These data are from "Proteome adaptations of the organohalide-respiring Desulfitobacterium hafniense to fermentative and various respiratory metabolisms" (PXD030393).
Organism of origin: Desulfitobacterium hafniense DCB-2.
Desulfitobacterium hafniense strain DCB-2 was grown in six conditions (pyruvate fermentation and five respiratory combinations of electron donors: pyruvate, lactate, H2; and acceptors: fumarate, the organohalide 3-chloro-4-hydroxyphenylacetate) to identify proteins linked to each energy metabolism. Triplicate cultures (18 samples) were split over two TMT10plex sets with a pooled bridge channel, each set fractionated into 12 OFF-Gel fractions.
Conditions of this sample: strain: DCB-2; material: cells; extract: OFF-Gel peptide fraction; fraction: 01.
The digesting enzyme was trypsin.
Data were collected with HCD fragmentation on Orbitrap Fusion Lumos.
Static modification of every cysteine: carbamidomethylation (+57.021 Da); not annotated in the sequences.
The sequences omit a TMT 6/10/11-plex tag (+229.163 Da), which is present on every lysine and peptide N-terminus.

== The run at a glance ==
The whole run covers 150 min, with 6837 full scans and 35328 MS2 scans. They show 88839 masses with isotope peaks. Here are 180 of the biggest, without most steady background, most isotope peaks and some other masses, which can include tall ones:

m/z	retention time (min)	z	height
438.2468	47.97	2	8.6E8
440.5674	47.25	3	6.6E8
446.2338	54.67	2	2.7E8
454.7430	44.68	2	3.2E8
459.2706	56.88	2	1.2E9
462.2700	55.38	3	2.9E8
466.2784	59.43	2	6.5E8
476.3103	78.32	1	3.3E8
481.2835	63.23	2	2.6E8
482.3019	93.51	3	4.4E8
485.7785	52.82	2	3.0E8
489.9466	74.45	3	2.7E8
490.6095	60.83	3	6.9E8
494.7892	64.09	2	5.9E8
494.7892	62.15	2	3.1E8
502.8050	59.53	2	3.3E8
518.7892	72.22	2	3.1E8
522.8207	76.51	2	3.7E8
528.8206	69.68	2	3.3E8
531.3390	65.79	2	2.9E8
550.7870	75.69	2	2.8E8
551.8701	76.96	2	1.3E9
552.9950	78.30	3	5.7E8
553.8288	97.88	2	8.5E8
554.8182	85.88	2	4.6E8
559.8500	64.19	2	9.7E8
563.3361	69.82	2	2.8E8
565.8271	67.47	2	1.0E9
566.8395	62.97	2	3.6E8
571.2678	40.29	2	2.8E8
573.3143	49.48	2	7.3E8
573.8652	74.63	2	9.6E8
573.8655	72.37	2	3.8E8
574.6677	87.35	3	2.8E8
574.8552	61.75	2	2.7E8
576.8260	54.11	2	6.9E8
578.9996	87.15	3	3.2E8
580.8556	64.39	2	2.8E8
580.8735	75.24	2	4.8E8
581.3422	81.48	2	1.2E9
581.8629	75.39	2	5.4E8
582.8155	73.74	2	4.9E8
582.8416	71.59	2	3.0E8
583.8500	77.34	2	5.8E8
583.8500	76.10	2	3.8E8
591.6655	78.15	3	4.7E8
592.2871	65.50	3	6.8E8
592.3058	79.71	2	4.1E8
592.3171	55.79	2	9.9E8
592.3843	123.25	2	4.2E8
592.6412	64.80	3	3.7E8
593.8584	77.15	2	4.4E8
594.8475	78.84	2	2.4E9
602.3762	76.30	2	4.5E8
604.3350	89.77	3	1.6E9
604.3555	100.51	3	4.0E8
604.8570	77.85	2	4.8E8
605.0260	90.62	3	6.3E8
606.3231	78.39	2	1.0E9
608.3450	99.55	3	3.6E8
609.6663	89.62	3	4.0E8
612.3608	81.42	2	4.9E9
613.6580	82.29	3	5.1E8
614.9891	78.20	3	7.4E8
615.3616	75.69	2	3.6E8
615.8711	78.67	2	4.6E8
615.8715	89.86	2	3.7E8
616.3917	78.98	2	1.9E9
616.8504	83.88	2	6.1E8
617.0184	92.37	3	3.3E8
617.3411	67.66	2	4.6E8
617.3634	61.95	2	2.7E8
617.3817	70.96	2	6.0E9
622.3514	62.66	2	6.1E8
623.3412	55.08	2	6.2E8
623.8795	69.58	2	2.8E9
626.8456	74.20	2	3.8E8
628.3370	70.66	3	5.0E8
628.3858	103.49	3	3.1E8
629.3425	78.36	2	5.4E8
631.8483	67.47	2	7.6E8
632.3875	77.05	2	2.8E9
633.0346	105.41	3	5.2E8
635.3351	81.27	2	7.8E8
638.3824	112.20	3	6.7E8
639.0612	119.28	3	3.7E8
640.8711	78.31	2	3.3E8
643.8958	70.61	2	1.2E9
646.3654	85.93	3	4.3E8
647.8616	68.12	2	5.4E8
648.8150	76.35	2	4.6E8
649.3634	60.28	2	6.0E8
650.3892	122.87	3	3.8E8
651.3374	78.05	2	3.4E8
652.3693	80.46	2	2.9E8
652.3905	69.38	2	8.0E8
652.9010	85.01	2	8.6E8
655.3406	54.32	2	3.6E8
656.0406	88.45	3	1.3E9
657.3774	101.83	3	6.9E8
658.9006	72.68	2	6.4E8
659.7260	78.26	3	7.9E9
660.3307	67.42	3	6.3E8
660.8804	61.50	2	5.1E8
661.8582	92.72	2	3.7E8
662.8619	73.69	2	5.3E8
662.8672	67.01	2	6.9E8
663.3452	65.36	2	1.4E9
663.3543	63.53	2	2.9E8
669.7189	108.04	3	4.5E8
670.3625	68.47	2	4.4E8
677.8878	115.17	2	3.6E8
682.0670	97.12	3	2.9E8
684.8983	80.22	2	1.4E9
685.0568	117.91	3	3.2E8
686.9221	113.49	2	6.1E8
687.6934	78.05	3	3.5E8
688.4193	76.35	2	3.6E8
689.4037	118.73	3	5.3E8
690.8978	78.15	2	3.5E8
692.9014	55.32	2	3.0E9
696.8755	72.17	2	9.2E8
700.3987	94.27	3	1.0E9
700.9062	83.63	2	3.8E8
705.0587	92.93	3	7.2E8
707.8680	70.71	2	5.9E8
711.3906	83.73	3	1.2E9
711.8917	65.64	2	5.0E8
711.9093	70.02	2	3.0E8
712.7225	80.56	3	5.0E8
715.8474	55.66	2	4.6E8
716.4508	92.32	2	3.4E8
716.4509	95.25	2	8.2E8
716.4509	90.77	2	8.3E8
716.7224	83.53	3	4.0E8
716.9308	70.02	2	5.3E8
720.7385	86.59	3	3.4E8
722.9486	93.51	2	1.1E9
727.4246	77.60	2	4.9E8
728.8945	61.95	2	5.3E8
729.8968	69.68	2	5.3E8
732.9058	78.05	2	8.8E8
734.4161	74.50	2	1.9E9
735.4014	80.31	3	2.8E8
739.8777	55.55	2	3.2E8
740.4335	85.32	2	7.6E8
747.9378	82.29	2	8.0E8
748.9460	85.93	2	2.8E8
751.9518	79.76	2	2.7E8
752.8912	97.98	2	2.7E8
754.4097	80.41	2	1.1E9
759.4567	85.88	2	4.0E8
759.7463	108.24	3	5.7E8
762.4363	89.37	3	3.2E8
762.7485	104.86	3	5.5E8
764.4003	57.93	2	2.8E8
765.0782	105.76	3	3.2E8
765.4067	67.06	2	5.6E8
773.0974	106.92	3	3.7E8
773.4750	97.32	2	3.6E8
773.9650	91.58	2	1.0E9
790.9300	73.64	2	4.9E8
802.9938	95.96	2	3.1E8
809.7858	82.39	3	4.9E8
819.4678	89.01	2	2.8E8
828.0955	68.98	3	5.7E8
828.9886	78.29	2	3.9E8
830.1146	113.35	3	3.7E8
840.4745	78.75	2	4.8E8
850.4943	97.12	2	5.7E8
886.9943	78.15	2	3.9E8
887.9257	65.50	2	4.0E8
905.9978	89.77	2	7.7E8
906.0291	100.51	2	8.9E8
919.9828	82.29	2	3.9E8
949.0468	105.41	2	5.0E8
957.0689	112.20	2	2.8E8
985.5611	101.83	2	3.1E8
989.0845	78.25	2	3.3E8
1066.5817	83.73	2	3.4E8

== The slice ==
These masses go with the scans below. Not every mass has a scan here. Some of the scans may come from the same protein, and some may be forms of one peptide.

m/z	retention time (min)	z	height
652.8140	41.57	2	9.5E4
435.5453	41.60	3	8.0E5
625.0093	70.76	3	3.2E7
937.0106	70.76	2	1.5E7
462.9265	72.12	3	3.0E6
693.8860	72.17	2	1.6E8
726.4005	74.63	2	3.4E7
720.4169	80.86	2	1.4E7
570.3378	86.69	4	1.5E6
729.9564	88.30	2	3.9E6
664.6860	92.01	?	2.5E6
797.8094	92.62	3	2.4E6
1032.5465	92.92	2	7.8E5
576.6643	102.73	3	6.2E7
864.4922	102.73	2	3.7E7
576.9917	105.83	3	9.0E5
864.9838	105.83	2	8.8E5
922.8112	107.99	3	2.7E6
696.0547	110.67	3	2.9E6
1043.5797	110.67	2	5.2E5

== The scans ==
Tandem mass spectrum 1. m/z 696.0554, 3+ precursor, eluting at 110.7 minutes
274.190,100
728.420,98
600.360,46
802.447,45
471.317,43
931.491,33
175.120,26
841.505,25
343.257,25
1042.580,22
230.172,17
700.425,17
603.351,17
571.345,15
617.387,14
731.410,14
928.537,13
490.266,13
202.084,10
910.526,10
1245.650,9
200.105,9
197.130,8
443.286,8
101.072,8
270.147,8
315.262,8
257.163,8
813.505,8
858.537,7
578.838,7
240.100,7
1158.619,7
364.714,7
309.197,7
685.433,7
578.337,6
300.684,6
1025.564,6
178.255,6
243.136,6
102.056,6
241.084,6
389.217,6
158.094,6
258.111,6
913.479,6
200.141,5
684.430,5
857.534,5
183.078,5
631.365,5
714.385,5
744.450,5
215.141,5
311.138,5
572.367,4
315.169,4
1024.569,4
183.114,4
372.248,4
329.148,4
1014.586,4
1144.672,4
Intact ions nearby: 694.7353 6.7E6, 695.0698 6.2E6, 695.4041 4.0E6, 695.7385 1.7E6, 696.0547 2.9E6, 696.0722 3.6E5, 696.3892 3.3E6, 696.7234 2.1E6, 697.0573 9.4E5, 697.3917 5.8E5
Peptide call: IQEQISNLEAQITDVR (99%)
Fragment ions:
  101.07 Q immonium
  102.06 E immonium
  158.09 y1-NH3
  175.12 y1
  197.13 internal IT-H2O
  200.11 internal AQ
  202.08 internal SN
  215.14 internal IT
  230.17 whole tag
  240.10 internal QE-H2O
  243.14 internal LE
  257.16 y2-NH3
  258.11 internal QE
  274.19 y2
  311.14 internal EAQ-H2O
  315.17 internal ISN
  315.26 a1
  329.15 internal EAQ
  343.26 b1
  389.22 y3
  471.32 b2
  490.27 y4
  572.37 a3
  600.36 b3
  603.35 y5
  700.43 a4
  714.39 y6-NH3
  728.42 b4
  731.41 y6
  802.45 y7
  813.51 a5
  841.51 b5
  910.53 b6-H2O
  913.48 y8-H2O
  928.54 b6
  931.49 y8
  1014.59 a7
  1024.57 b7-H2O
  1042.58 b7
  1158.62 y10
  1245.65 y11

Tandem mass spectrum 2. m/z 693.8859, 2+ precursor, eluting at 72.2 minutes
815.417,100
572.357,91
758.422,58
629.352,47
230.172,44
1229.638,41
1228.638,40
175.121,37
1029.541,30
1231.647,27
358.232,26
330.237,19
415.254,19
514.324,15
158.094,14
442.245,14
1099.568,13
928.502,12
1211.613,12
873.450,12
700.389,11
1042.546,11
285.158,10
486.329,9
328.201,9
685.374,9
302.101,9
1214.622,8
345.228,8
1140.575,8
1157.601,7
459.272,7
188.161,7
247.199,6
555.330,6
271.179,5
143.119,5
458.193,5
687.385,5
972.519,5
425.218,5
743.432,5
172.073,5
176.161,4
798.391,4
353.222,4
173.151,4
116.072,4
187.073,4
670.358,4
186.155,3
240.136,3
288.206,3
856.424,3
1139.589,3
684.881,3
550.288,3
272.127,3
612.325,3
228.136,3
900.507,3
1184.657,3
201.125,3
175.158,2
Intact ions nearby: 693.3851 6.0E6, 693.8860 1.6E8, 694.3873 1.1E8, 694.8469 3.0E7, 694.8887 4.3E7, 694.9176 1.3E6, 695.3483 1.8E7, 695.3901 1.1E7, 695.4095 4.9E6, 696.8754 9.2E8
Peptide call: QGVDADINGLR (99%)
Fragment ions:
  158.09 y1-NH3
  172.07 internal NG
  175.12 y1
  187.07 internal DA
  228.14 internal IN
  230.17 whole tag
  271.18 y2-NH3
  272.13 internal GVD
  285.16 internal ING
  288.21 y2
  302.10 internal DAD
  328.20 y3-NH3
  330.24 a1
  345.23 y3
  358.23 b1
  415.25 b2
  442.25 y4-NH3
  459.27 y4
  486.33 a3
  514.32 b3
  555.33 y5-NH3
  572.36 y5
  612.33 b4-NH3
  629.35 b4
  670.36 y6-NH3
  684.88 parent-H2O²⁺
  685.37 parent-NH3²⁺
  687.39 y6
  700.39 b5
  758.42 y7
  798.39 b6-NH3
  815.42 b6
  856.42 y8-NH3
  873.45 y8
  900.51 a7
  928.50 b7
  972.52 y9
  1029.54 y10
  1042.55 b8
  1099.57 b9

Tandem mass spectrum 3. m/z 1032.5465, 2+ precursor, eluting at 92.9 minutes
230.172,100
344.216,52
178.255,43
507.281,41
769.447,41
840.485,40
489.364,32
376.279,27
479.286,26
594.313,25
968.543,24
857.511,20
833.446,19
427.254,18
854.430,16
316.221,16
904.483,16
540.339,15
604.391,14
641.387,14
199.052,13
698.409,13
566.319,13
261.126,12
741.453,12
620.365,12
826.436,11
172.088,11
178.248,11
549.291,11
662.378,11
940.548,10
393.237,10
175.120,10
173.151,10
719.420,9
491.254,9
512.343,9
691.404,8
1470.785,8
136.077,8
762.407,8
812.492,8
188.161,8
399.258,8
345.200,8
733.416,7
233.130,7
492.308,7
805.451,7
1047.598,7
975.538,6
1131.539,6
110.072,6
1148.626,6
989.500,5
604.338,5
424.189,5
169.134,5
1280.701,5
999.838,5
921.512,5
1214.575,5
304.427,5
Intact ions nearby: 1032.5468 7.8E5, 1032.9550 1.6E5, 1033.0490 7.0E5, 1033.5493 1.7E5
Peptide call: NYSPYYNTIDDLK (99%)
Fragment ions:
  136.08 Y immonium
  230.17 whole tag
  316.22 a1
  344.22 b1
  376.28 y1
  424.19 internal PYY
  479.29 a2
  489.36 y2
  507.28 b2
  566.32 a3
  594.31 b3
  604.39 y3
  719.42 y4
  826.44 a5
  854.43 b5
  1047.60 y7
  1131.54 b7
  1214.58 b8-H2O
  1470.79 y10

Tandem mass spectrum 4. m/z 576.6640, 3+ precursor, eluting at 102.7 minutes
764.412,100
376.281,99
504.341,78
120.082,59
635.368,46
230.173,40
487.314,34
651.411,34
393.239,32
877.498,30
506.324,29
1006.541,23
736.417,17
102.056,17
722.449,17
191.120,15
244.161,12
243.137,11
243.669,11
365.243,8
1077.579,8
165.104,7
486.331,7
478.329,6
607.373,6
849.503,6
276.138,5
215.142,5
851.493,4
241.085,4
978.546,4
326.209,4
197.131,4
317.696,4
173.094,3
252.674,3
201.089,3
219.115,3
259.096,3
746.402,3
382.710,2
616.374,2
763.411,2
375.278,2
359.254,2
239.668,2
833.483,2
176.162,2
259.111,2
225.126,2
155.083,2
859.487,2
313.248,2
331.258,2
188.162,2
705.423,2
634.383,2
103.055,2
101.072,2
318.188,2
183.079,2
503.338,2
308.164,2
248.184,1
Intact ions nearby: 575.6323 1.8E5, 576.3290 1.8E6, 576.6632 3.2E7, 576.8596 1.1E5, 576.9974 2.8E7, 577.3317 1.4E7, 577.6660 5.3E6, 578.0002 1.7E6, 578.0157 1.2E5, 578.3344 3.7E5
Peptide call: YIEELEAFQK (99%)
Fragment ions:
  101.07 Q immonium
  102.06 E immonium
  120.08 F immonium
  173.09 internal EA-CO
  183.08 internal EA-H2O
  191.12 internal AF-CO
  201.09 internal EA
  215.14 internal IE-CO
  219.12 internal AF
  225.13 internal IE-H2O
  230.17 whole tag
  241.09 internal EE-H2O
  243.14 internal IE
  244.16 y2-NH3²⁺
  252.67 y2²⁺
  259.10 internal EE
  276.14 internal FQ
  317.70 y3-NH3²⁺
  326.21 y3²⁺
  359.25 y1-NH3
  365.24 a1
  376.28 y1
  393.24 b1
  478.33 a2
  486.33 y2-H2O
  487.31 y2-NH3
  504.34 y2
  506.32 b2
  607.37 a3
  634.38 y3-NH3
  635.37 b3
  651.41 y3
  705.42 y4-NH3
  722.45 y4
  736.42 a4
  746.40 b4-H2O
  764.41 b4
  833.48 y5-H2O
  849.50 a5
  851.49 y5
  859.49 b5-H2O
  877.50 b5
  978.55 a6
  1006.54 b6
  1077.58 b7

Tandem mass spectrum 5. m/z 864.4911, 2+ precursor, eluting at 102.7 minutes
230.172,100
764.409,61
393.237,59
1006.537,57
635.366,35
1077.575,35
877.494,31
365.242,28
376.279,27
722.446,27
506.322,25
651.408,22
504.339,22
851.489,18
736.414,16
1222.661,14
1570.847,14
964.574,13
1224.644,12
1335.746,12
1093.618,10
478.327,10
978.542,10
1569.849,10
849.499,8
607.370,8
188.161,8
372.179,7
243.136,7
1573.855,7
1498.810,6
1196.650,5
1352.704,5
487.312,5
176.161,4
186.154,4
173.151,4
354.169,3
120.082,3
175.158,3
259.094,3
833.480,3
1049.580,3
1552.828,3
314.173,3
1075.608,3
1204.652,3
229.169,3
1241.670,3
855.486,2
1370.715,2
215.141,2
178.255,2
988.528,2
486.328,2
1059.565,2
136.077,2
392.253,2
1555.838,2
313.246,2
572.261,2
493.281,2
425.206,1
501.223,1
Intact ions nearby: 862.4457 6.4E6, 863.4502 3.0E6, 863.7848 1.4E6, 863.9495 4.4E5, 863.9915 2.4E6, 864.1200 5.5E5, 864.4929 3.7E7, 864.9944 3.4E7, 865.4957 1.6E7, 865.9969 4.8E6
Same neutral mass as scan 4, at another charge and at about the same time. The peaks in common include that scan's b5, b6, b7, y1, y2, y3, y4 and y5.
Peptide call: YIEELEAFQK (99%)
Fragment ions:
  120.08 F immonium
  136.08 Y immonium
  215.14 internal IE-CO
  230.17 whole tag
  243.14 internal IE
  259.09 internal EE
  314.17 internal LEA
  354.17 internal IEE-H2O
  365.24 a1
  372.18 internal IEE
  376.28 y1
  393.24 b1
  478.33 a2
  486.33 y2-H2O
  487.31 y2-NH3
  501.22 internal EELE
  504.34 y2
  506.32 b2
  607.37 a3
  635.37 b3
  651.41 y3
  722.45 y4
  736.41 a4
  764.41 b4
  833.48 y5-H2O
  849.50 a5
  851.49 y5
  855.49 parent-H2O²⁺
  877.49 b5
  964.57 y6
  978.54 a6
  988.53 b6-H2O
  1006.54 b6
  1049.58 a7
  1059.57 b7-H2O
  1075.61 y7-H2O
  1077.58 b7
  1093.62 y7
  1196.65 a8
  1204.65 y8-H2O
  1222.66 y8
  1224.64 b8
  1335.75 y9
  1352.70 b9

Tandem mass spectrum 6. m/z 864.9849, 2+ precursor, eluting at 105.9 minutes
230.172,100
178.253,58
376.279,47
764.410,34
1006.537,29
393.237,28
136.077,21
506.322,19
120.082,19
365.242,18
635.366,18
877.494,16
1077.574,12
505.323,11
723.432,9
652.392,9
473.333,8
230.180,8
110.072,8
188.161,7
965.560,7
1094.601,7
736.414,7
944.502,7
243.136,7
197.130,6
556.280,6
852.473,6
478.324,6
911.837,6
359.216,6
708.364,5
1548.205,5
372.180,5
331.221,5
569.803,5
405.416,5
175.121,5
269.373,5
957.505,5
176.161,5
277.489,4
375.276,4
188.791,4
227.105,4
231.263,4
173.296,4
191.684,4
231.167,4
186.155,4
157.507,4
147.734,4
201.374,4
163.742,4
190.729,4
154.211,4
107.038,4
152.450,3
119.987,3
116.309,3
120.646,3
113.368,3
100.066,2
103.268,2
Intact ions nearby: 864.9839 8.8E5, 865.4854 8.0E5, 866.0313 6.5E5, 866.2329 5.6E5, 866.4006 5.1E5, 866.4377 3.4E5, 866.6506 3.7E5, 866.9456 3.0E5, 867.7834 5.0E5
Against scan 4, this peptide measures about 0.99 Da heavier. Shared peaks include scan 4's b1, b2, b3, b4, b5, b6, b7 and y1. Moved by the same mass: scan 4's y2 to 505.32, y3 to 652.39, y4 to 723.43, y5 to 852.47.
Peptide call: YIEELEAFQ[+0.9840]K (99%)
Fragment ions:
  120.08 F immonium
  136.08 Y immonium
  230.17 whole tag
  243.14 internal IE
  365.24 a1
  372.18 internal IEE
  376.28 y1
  393.24 b1
  478.32 a2
  505.32 y2
  506.32 b2
  635.37 b3
  652.39 y3
  723.43 y4
  736.41 a4
  764.41 b4
  852.47 y5
  877.49 b5
  965.56 y6
  1006.54 b6
  1077.57 b7
  1094.60 y7

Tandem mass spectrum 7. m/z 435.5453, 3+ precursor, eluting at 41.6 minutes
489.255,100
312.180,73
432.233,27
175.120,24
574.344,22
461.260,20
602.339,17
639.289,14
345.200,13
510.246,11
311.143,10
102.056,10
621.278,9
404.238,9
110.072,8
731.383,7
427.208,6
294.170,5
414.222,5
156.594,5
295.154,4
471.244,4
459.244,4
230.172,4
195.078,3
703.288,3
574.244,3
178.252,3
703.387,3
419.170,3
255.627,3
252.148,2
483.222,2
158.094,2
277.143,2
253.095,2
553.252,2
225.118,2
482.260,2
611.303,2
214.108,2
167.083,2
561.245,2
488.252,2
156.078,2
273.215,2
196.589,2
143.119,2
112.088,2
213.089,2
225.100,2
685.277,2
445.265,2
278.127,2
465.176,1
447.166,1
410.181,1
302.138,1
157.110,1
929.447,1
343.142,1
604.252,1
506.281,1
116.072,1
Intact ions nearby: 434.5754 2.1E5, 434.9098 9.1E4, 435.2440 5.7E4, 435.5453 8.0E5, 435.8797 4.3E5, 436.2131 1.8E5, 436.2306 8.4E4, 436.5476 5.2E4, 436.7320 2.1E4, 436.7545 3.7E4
Peptide call: DSGIEM[+15.9949]DHR (99%)
Fragment ions:
  102.06 E immonium
  110.07 H immonium
  112.09 R-NH3 immonium
  156.59 y2²⁺
  157.11 y1-H2O
  158.09 y1-NH3
  175.12 y1
  214.11 y3²⁺
  225.10 internal DH-CO
  230.17 whole tag
  253.10 internal DH
  294.17 y2-H2O
  295.15 y2-NH3
  312.18 y2
  343.14 y5-H2O²⁺
  345.20 b1
  404.24 a2
  410.18 y3-NH3
  414.22 b2-H2O
  427.21 y3
  432.23 b2
  461.26 a3
  471.24 b3-H2O
  489.26 b3
  510.25 y4-CH4SO
  574.24 y4
  574.34 a4
  602.34 b4
  639.29 y5-CH4SO
  685.28 y5-H2O
  703.29 y5
  703.39 a5
  731.38 b5
  929.45 b7-CH4SO

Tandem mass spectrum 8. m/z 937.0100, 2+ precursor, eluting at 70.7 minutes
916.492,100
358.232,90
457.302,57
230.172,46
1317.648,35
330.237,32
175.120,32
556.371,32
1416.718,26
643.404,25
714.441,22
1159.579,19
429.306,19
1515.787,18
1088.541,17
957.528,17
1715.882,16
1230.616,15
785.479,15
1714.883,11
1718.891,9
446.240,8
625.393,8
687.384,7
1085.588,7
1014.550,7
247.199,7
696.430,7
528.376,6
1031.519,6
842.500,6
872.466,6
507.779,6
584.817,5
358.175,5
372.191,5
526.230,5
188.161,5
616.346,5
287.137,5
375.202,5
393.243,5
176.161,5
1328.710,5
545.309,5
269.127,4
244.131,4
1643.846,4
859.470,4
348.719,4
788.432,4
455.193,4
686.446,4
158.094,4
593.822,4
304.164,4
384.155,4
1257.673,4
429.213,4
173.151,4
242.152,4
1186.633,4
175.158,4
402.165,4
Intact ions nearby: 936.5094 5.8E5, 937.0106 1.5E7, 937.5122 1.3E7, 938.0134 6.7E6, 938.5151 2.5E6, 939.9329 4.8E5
Peptide call: QVVSAAGDGATAAVAAER (99%)
Fragment ions:
  158.09 y1-NH3
  175.12 y1
  230.17 whole tag
  242.15 internal AAV
  244.13 internal ATA
  287.14 y2-NH3
  304.16 y2
  330.24 a1
  358.18 y3-NH3
  358.23 b1
  375.20 y3
  429.21 y4-NH3
  429.31 a2
  446.24 y4
  457.30 b2
  528.38 a3
  545.31 y5
  556.37 b3
  616.35 y6
  625.39 b4-H2O
  643.40 b4
  686.45 a5
  687.38 y7
  696.43 b5-H2O
  714.44 b5
  785.48 b6
  788.43 y8
  842.50 b7
  859.47 y9
  916.49 y10
  957.53 b8
  1014.55 b9
  1031.52 y11
  1085.59 b10
  1088.54 y12
  1159.58 y13
  1186.63 b11
  1230.62 y14
  1257.67 b12
  1317.65 y15
  1328.71 b13
  1416.72 y16
  1515.79 y17

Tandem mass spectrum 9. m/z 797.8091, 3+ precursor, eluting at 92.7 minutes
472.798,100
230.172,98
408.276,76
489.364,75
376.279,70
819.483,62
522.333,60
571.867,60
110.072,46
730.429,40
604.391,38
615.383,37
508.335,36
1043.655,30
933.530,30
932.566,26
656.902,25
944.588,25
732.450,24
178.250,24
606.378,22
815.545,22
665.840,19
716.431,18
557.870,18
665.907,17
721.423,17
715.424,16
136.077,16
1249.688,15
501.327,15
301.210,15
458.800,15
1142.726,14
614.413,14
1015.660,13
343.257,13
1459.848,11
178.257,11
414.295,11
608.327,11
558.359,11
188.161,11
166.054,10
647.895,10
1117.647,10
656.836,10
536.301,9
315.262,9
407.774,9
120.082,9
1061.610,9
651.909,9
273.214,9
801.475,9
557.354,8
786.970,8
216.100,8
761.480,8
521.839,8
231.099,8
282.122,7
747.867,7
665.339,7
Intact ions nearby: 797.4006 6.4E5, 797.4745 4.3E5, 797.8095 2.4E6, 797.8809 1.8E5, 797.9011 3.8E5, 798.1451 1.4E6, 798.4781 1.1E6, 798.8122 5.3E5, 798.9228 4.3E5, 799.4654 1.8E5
Peptide call: LKDEVVSTELSQDLK (99%)
Fragment ions:
  216.10 internal SQ
  230.17 whole tag
  231.10 internal TE
  315.26 a1
  343.26 b1
  376.28 y1
  408.28 b3²⁺
  472.80 b4²⁺
  489.36 y2
  522.33 b5²⁺
  571.87 b6²⁺
  604.39 y3
  606.38 b7-H2O²⁺
  615.38 b7²⁺
  656.90 b8-H2O²⁺
  665.91 b8²⁺
  715.42 y4-NH3
  721.42 b9-H2O²⁺
  730.43 b9²⁺
  732.45 y4
  786.97 b10²⁺
  801.48 y5-H2O
  815.55 b3
  819.48 y5
  932.57 y6
  944.59 b4
  1015.66 a5
  1043.66 b5
  1061.61 y7
  1142.73 b6
  1249.69 y9
  1459.85 b9

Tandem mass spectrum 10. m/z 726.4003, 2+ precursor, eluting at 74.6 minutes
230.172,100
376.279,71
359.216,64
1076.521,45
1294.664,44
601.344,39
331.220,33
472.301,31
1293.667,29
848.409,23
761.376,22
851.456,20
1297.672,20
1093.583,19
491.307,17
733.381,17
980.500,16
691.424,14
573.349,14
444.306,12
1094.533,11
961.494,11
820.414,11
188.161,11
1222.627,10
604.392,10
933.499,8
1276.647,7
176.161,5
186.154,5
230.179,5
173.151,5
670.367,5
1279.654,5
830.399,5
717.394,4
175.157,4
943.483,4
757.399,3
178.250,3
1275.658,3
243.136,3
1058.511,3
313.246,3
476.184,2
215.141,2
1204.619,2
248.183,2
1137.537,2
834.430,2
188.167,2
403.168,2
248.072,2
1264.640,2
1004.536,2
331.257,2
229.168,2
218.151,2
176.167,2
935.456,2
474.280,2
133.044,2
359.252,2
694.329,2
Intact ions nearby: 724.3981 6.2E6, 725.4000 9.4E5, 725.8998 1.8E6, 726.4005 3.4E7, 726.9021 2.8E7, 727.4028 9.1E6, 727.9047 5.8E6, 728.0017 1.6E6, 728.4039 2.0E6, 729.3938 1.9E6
Peptide call: ELECSLDK (99%)
Fragment ions:
  133.04 C(cam) immonium
  215.14 internal LE-CO
  230.17 whole tag
  243.14 internal LE
  248.07 internal CS
  331.22 a1
  359.22 b1
  359.25 y1-NH3
  376.28 y1
  403.17 internal LEC
  444.31 a2
  472.30 b2
  474.28 y2-NH3
  476.18 internal CSLD
  491.31 y2
  573.35 a3
  601.34 b3
  604.39 y3
  691.42 y4
  717.39 parent-H2O²⁺
  733.38 a4
  761.38 b4
  820.41 a5
  830.40 b5-H2O
  834.43 y5-NH3
  848.41 b5
  851.46 y5
  933.50 a6
  943.48 b6-H2O
  961.49 b6
  980.50 y6
  1058.51 b7-H2O
  1076.52 b7
  1093.58 y7

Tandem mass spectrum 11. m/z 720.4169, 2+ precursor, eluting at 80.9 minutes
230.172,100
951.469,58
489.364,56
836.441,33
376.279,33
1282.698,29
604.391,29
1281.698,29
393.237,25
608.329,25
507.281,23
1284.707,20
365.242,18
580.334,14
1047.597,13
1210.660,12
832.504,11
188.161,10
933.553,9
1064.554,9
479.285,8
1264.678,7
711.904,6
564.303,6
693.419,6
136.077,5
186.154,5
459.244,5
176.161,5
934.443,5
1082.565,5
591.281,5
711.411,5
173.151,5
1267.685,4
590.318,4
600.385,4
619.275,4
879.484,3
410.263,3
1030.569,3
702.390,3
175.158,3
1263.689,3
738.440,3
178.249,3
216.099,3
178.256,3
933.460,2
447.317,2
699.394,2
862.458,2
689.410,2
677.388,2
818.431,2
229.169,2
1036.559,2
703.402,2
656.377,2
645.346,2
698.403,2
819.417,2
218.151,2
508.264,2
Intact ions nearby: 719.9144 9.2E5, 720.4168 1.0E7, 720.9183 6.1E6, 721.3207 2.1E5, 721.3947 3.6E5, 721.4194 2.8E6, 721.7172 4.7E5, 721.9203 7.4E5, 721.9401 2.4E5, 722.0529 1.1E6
Against scan 3, this peptide measures about 624.26 Da lighter. Recurring here: that scan's y1, y2, y3 and y7. Shifted by that mass: that scan's b7 to 507.28 (b2 here).
Peptide call: YNTIDDLK (99%)
Fragment ions:
  136.08 Y immonium
  216.10 internal NT
  230.17 whole tag
  365.24 a1
  376.28 y1
  393.24 b1
  479.29 a2
  489.36 y2
  507.28 b2
  580.33 a3
  590.32 b3-H2O
  604.39 y3
  608.33 b3
  702.39 y4-NH3
  703.40 b4-H2O
  711.41 parent-H2O²⁺
  711.90 parent-NH3²⁺
  818.43 b5-H2O
  819.42 b5-NH3
  832.50 y5
  836.44 b5
  933.46 b6-H2O
  933.55 y6
  934.44 b6-NH3
  951.47 b6
  1030.57 y7-NH3
  1036.56 a7
  1047.60 y7
  1064.55 b7

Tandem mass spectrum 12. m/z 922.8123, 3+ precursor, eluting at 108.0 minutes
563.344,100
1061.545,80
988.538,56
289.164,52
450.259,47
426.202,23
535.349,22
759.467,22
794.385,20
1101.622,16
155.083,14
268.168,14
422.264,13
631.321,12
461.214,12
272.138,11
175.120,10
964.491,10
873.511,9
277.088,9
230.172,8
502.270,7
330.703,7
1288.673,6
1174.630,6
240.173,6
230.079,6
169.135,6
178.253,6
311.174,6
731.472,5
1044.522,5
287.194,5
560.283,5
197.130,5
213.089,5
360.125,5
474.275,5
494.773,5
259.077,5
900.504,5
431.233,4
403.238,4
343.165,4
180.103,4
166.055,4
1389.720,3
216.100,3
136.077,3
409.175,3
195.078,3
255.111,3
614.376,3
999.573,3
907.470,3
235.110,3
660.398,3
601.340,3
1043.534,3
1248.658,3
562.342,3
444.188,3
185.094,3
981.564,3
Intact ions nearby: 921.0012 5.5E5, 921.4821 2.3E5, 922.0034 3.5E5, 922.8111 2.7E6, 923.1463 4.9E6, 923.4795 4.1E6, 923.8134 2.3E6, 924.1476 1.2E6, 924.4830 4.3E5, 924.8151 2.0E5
Peptide call: GYIPVNDLM[+15.9949]ETNLPGIYAVGDNR (99%)
Fragment ions:
  136.08 Y immonium
  155.08 internal PG
  169.14 internal PV-CO
  175.12 y1
  197.13 internal PV
  216.10 internal TN
  230.08 internal ND
  230.17 whole tag
  235.11 internal YA
  259.08 internal M[+15.9949]E-H2O
  268.17 internal LPG
  272.14 y2-NH3
  277.09 internal M[+15.9949]E
  287.19 b1
  289.16 y2
  311.17 internal PVN
  343.17 internal NDL
  422.26 a2
  426.20 internal PVND
  431.23 internal PGIY
  444.19 y4-NH3
  450.26 b2
  461.21 y4
  502.27 internal PGIYA
  535.35 a3
  560.28 y5
  563.34 b3
  601.34 internal PGIYAV
  631.32 y6
  660.40 b4
  731.47 a5
  759.47 b5
  794.39 y7
  873.51 b6
  907.47 y8
  964.49 y9
  988.54 b7
  1043.53 y10-H2O
  1044.52 y10-NH3
  1061.55 y10
  1101.62 b8
  1174.63 y11
  1248.66 b9
  1288.67 y12
  1389.72 y13

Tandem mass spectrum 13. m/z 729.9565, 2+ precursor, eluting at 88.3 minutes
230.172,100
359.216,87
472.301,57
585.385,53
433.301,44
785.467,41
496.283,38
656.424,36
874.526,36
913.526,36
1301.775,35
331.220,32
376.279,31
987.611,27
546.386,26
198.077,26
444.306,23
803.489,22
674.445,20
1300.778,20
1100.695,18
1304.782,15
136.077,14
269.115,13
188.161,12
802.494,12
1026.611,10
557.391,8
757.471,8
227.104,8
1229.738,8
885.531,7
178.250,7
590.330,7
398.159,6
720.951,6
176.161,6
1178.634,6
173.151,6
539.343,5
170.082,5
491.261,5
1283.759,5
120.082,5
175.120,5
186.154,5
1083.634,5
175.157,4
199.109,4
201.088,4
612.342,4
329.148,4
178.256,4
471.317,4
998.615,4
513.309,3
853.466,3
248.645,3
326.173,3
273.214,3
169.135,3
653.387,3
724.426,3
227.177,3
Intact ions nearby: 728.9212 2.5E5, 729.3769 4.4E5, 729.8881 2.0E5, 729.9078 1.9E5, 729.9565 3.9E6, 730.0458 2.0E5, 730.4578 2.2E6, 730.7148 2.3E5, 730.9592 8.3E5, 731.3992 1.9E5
Peptide call: EILAEQLGK (99%)
Fragment ions:
  201.09 internal AE
  227.18 internal IL
  230.17 whole tag
  329.15 internal AEQ
  331.22 a1
  359.22 b1
  376.28 y1
  433.30 y2
  444.31 a2
  472.30 b2
  546.39 y3
  557.39 a3
  585.39 b3
  656.42 b4
  674.45 y4
  720.95 parent-H2O²⁺
  757.47 a5
  785.47 b5
  803.49 y5
  874.53 y6
  885.53 a6
  913.53 b6
  987.61 y7
  998.62 a7
  1026.61 b7
  1083.63 b8
  1100.70 y8

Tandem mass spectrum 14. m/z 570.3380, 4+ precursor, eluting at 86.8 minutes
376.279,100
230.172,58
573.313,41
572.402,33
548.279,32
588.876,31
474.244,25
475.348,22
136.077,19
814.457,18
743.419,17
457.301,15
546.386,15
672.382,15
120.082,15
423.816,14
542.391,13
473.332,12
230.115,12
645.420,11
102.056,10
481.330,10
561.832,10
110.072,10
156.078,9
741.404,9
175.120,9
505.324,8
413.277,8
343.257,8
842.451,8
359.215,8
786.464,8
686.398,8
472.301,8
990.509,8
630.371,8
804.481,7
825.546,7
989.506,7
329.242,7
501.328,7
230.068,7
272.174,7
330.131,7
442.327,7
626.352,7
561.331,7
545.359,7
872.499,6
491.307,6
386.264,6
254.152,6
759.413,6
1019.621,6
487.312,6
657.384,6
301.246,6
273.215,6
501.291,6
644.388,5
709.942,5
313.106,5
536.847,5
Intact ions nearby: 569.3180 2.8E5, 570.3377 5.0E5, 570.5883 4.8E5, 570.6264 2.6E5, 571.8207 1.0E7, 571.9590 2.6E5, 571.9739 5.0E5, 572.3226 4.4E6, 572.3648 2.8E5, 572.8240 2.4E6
Peptide call: DEVVSTELSQDLKK (99%)
Fragment ions:
  102.06 E immonium
  230.17 whole tag
  376.28 y1
  423.82 y3²⁺
  474.24 b2
  481.33 y4²⁺
  536.85 y5-NH3²⁺
  545.36 y5²⁺
  573.31 b3
  588.88 y6²⁺
  644.39 a4
  645.42 y7²⁺
  672.38 b4
  709.94 y8²⁺
  741.40 b5-H2O
  759.41 b5
  842.45 b6-H2O
  989.51 b7
  990.51 b7+i

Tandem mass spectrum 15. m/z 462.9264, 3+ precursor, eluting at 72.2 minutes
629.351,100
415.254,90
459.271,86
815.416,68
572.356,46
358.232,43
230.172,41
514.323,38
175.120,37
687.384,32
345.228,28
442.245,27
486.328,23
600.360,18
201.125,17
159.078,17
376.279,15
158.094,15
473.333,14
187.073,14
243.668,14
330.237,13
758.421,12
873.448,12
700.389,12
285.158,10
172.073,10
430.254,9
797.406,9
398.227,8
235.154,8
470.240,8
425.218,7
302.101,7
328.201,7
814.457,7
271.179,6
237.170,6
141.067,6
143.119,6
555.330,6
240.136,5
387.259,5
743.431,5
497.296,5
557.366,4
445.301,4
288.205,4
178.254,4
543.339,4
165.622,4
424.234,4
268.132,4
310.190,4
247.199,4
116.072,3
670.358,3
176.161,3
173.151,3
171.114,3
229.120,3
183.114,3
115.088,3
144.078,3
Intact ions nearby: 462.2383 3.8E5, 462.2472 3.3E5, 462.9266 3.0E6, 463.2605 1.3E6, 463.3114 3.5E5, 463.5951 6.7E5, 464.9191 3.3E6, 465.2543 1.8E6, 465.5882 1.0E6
Same neutral mass as scan 2, in a different charge state and at about the same time. Shared peaks include that scan's y1, y2, y3, y4, y5, y6, y7 and y8.
Peptide call: QGVDADINGLR (99%)
Fragment ions:
  143.12 internal GL-CO
  144.08 internal NG-CO
  158.09 y1-NH3
  159.08 internal DA-CO
  171.11 internal GL
  172.07 internal NG
  175.12 y1
  187.07 internal DA
  201.13 internal DI-CO
  229.12 internal DI
  230.17 whole tag
  271.18 y2-NH3
  285.16 internal ING
  288.21 y2
  302.10 internal DAD
  328.20 y3-NH3
  330.24 a1
  345.23 y3
  358.23 b1
  387.26 a2
  398.23 b2-NH3
  415.25 b2
  442.25 y4-NH3
  459.27 y4
  486.33 a3
  497.30 b3-NH3
  514.32 b3
  555.33 y5-NH3
  572.36 y5
  629.35 b4
  670.36 y6-NH3
  687.38 y6
  700.39 b5
  758.42 y7
  797.41 b6-H2O
  815.42 b6
  873.45 y8

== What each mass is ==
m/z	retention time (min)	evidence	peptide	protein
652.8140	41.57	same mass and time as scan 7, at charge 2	DSGIEM[+15.9949]DHR	a variant or close relative of FAD-dependent pyridine nucleotide-disulphide oxidoreductase (B8FX28)
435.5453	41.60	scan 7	DSGIEM[+15.9949]DHR	a variant or close relative of FAD-dependent pyridine nucleotide-disulphide oxidoreductase (B8FX28)
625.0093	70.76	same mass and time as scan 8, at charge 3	QVVSAAGDGATAAVAAER	FAD-dependent pyridine nucleotide-disulphide oxidoreductase (B8FX28)
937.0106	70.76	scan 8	QVVSAAGDGATAAVAAER	FAD-dependent pyridine nucleotide-disulphide oxidoreductase (B8FX28)
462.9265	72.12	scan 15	QGVDADINGLR	KRT9 of Homo sapiens (or a close relative), a contaminant
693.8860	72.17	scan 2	QGVDADINGLR	KRT9 of Homo sapiens (or a close relative), a contaminant
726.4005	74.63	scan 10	ELECSLDK	FAD-dependent pyridine nucleotide-disulphide oxidoreductase (B8FX28)
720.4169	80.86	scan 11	YNTIDDLK	KRT9 of Homo sapiens (or a close relative), a contaminant
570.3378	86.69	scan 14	DEVVSTELSQDLKK	FAD-dependent pyridine nucleotide-disulphide oxidoreductase (B8FX28)
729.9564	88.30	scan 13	EILAEQLGK	FAD-dependent pyridine nucleotide-disulphide oxidoreductase (B8FX28)
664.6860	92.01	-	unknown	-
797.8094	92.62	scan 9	LKDEVVSTELSQDLK	FAD-dependent pyridine nucleotide-disulphide oxidoreductase (B8FX28)
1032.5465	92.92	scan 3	NYSPYYNTIDDLK	KRT9 of Homo sapiens (or a close relative), a contaminant
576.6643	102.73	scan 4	YIEELEAFQK	FAD-dependent pyridine nucleotide-disulphide oxidoreductase (B8FX28)
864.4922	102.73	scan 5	YIEELEAFQK	FAD-dependent pyridine nucleotide-disulphide oxidoreductase (B8FX28)
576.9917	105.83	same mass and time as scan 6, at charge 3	YIEELEAFQ[+0.9840]K	FAD-dependent pyridine nucleotide-disulphide oxidoreductase (B8FX28)
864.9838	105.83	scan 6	YIEELEAFQ[+0.9840]K	FAD-dependent pyridine nucleotide-disulphide oxidoreductase (B8FX28)
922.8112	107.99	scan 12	GYIPVNDLM[+15.9949]ETNLPGIYAVGDNR	FAD-dependent pyridine nucleotide-disulphide oxidoreductase (B8FX28)
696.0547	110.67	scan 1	IQEQISNLEAQITDVR	KRT9 of Homo sapiens (or a close relative), a contaminant
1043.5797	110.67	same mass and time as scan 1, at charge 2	IQEQISNLEAQITDVR	KRT9 of Homo sapiens (or a close relative), a contaminant

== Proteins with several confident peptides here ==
- Scans 1, 2, 3, 11 and 15: 4 peptides of Keratin, type I cytoskeletal 9 (KRT9, P35527, Homo sapiens), a common contaminant. These scans cover residues 200-212, 251-261 and 412-427 of its 623 residues.
- Scans 4, 5, 6, 7, 8, 9, 10, 12, 13 and 14: 8 peptides of FAD-dependent pyridine nucleotide-disulphide oxidoreductase (Dhaf_0851, B8FX28) or of its close relatives.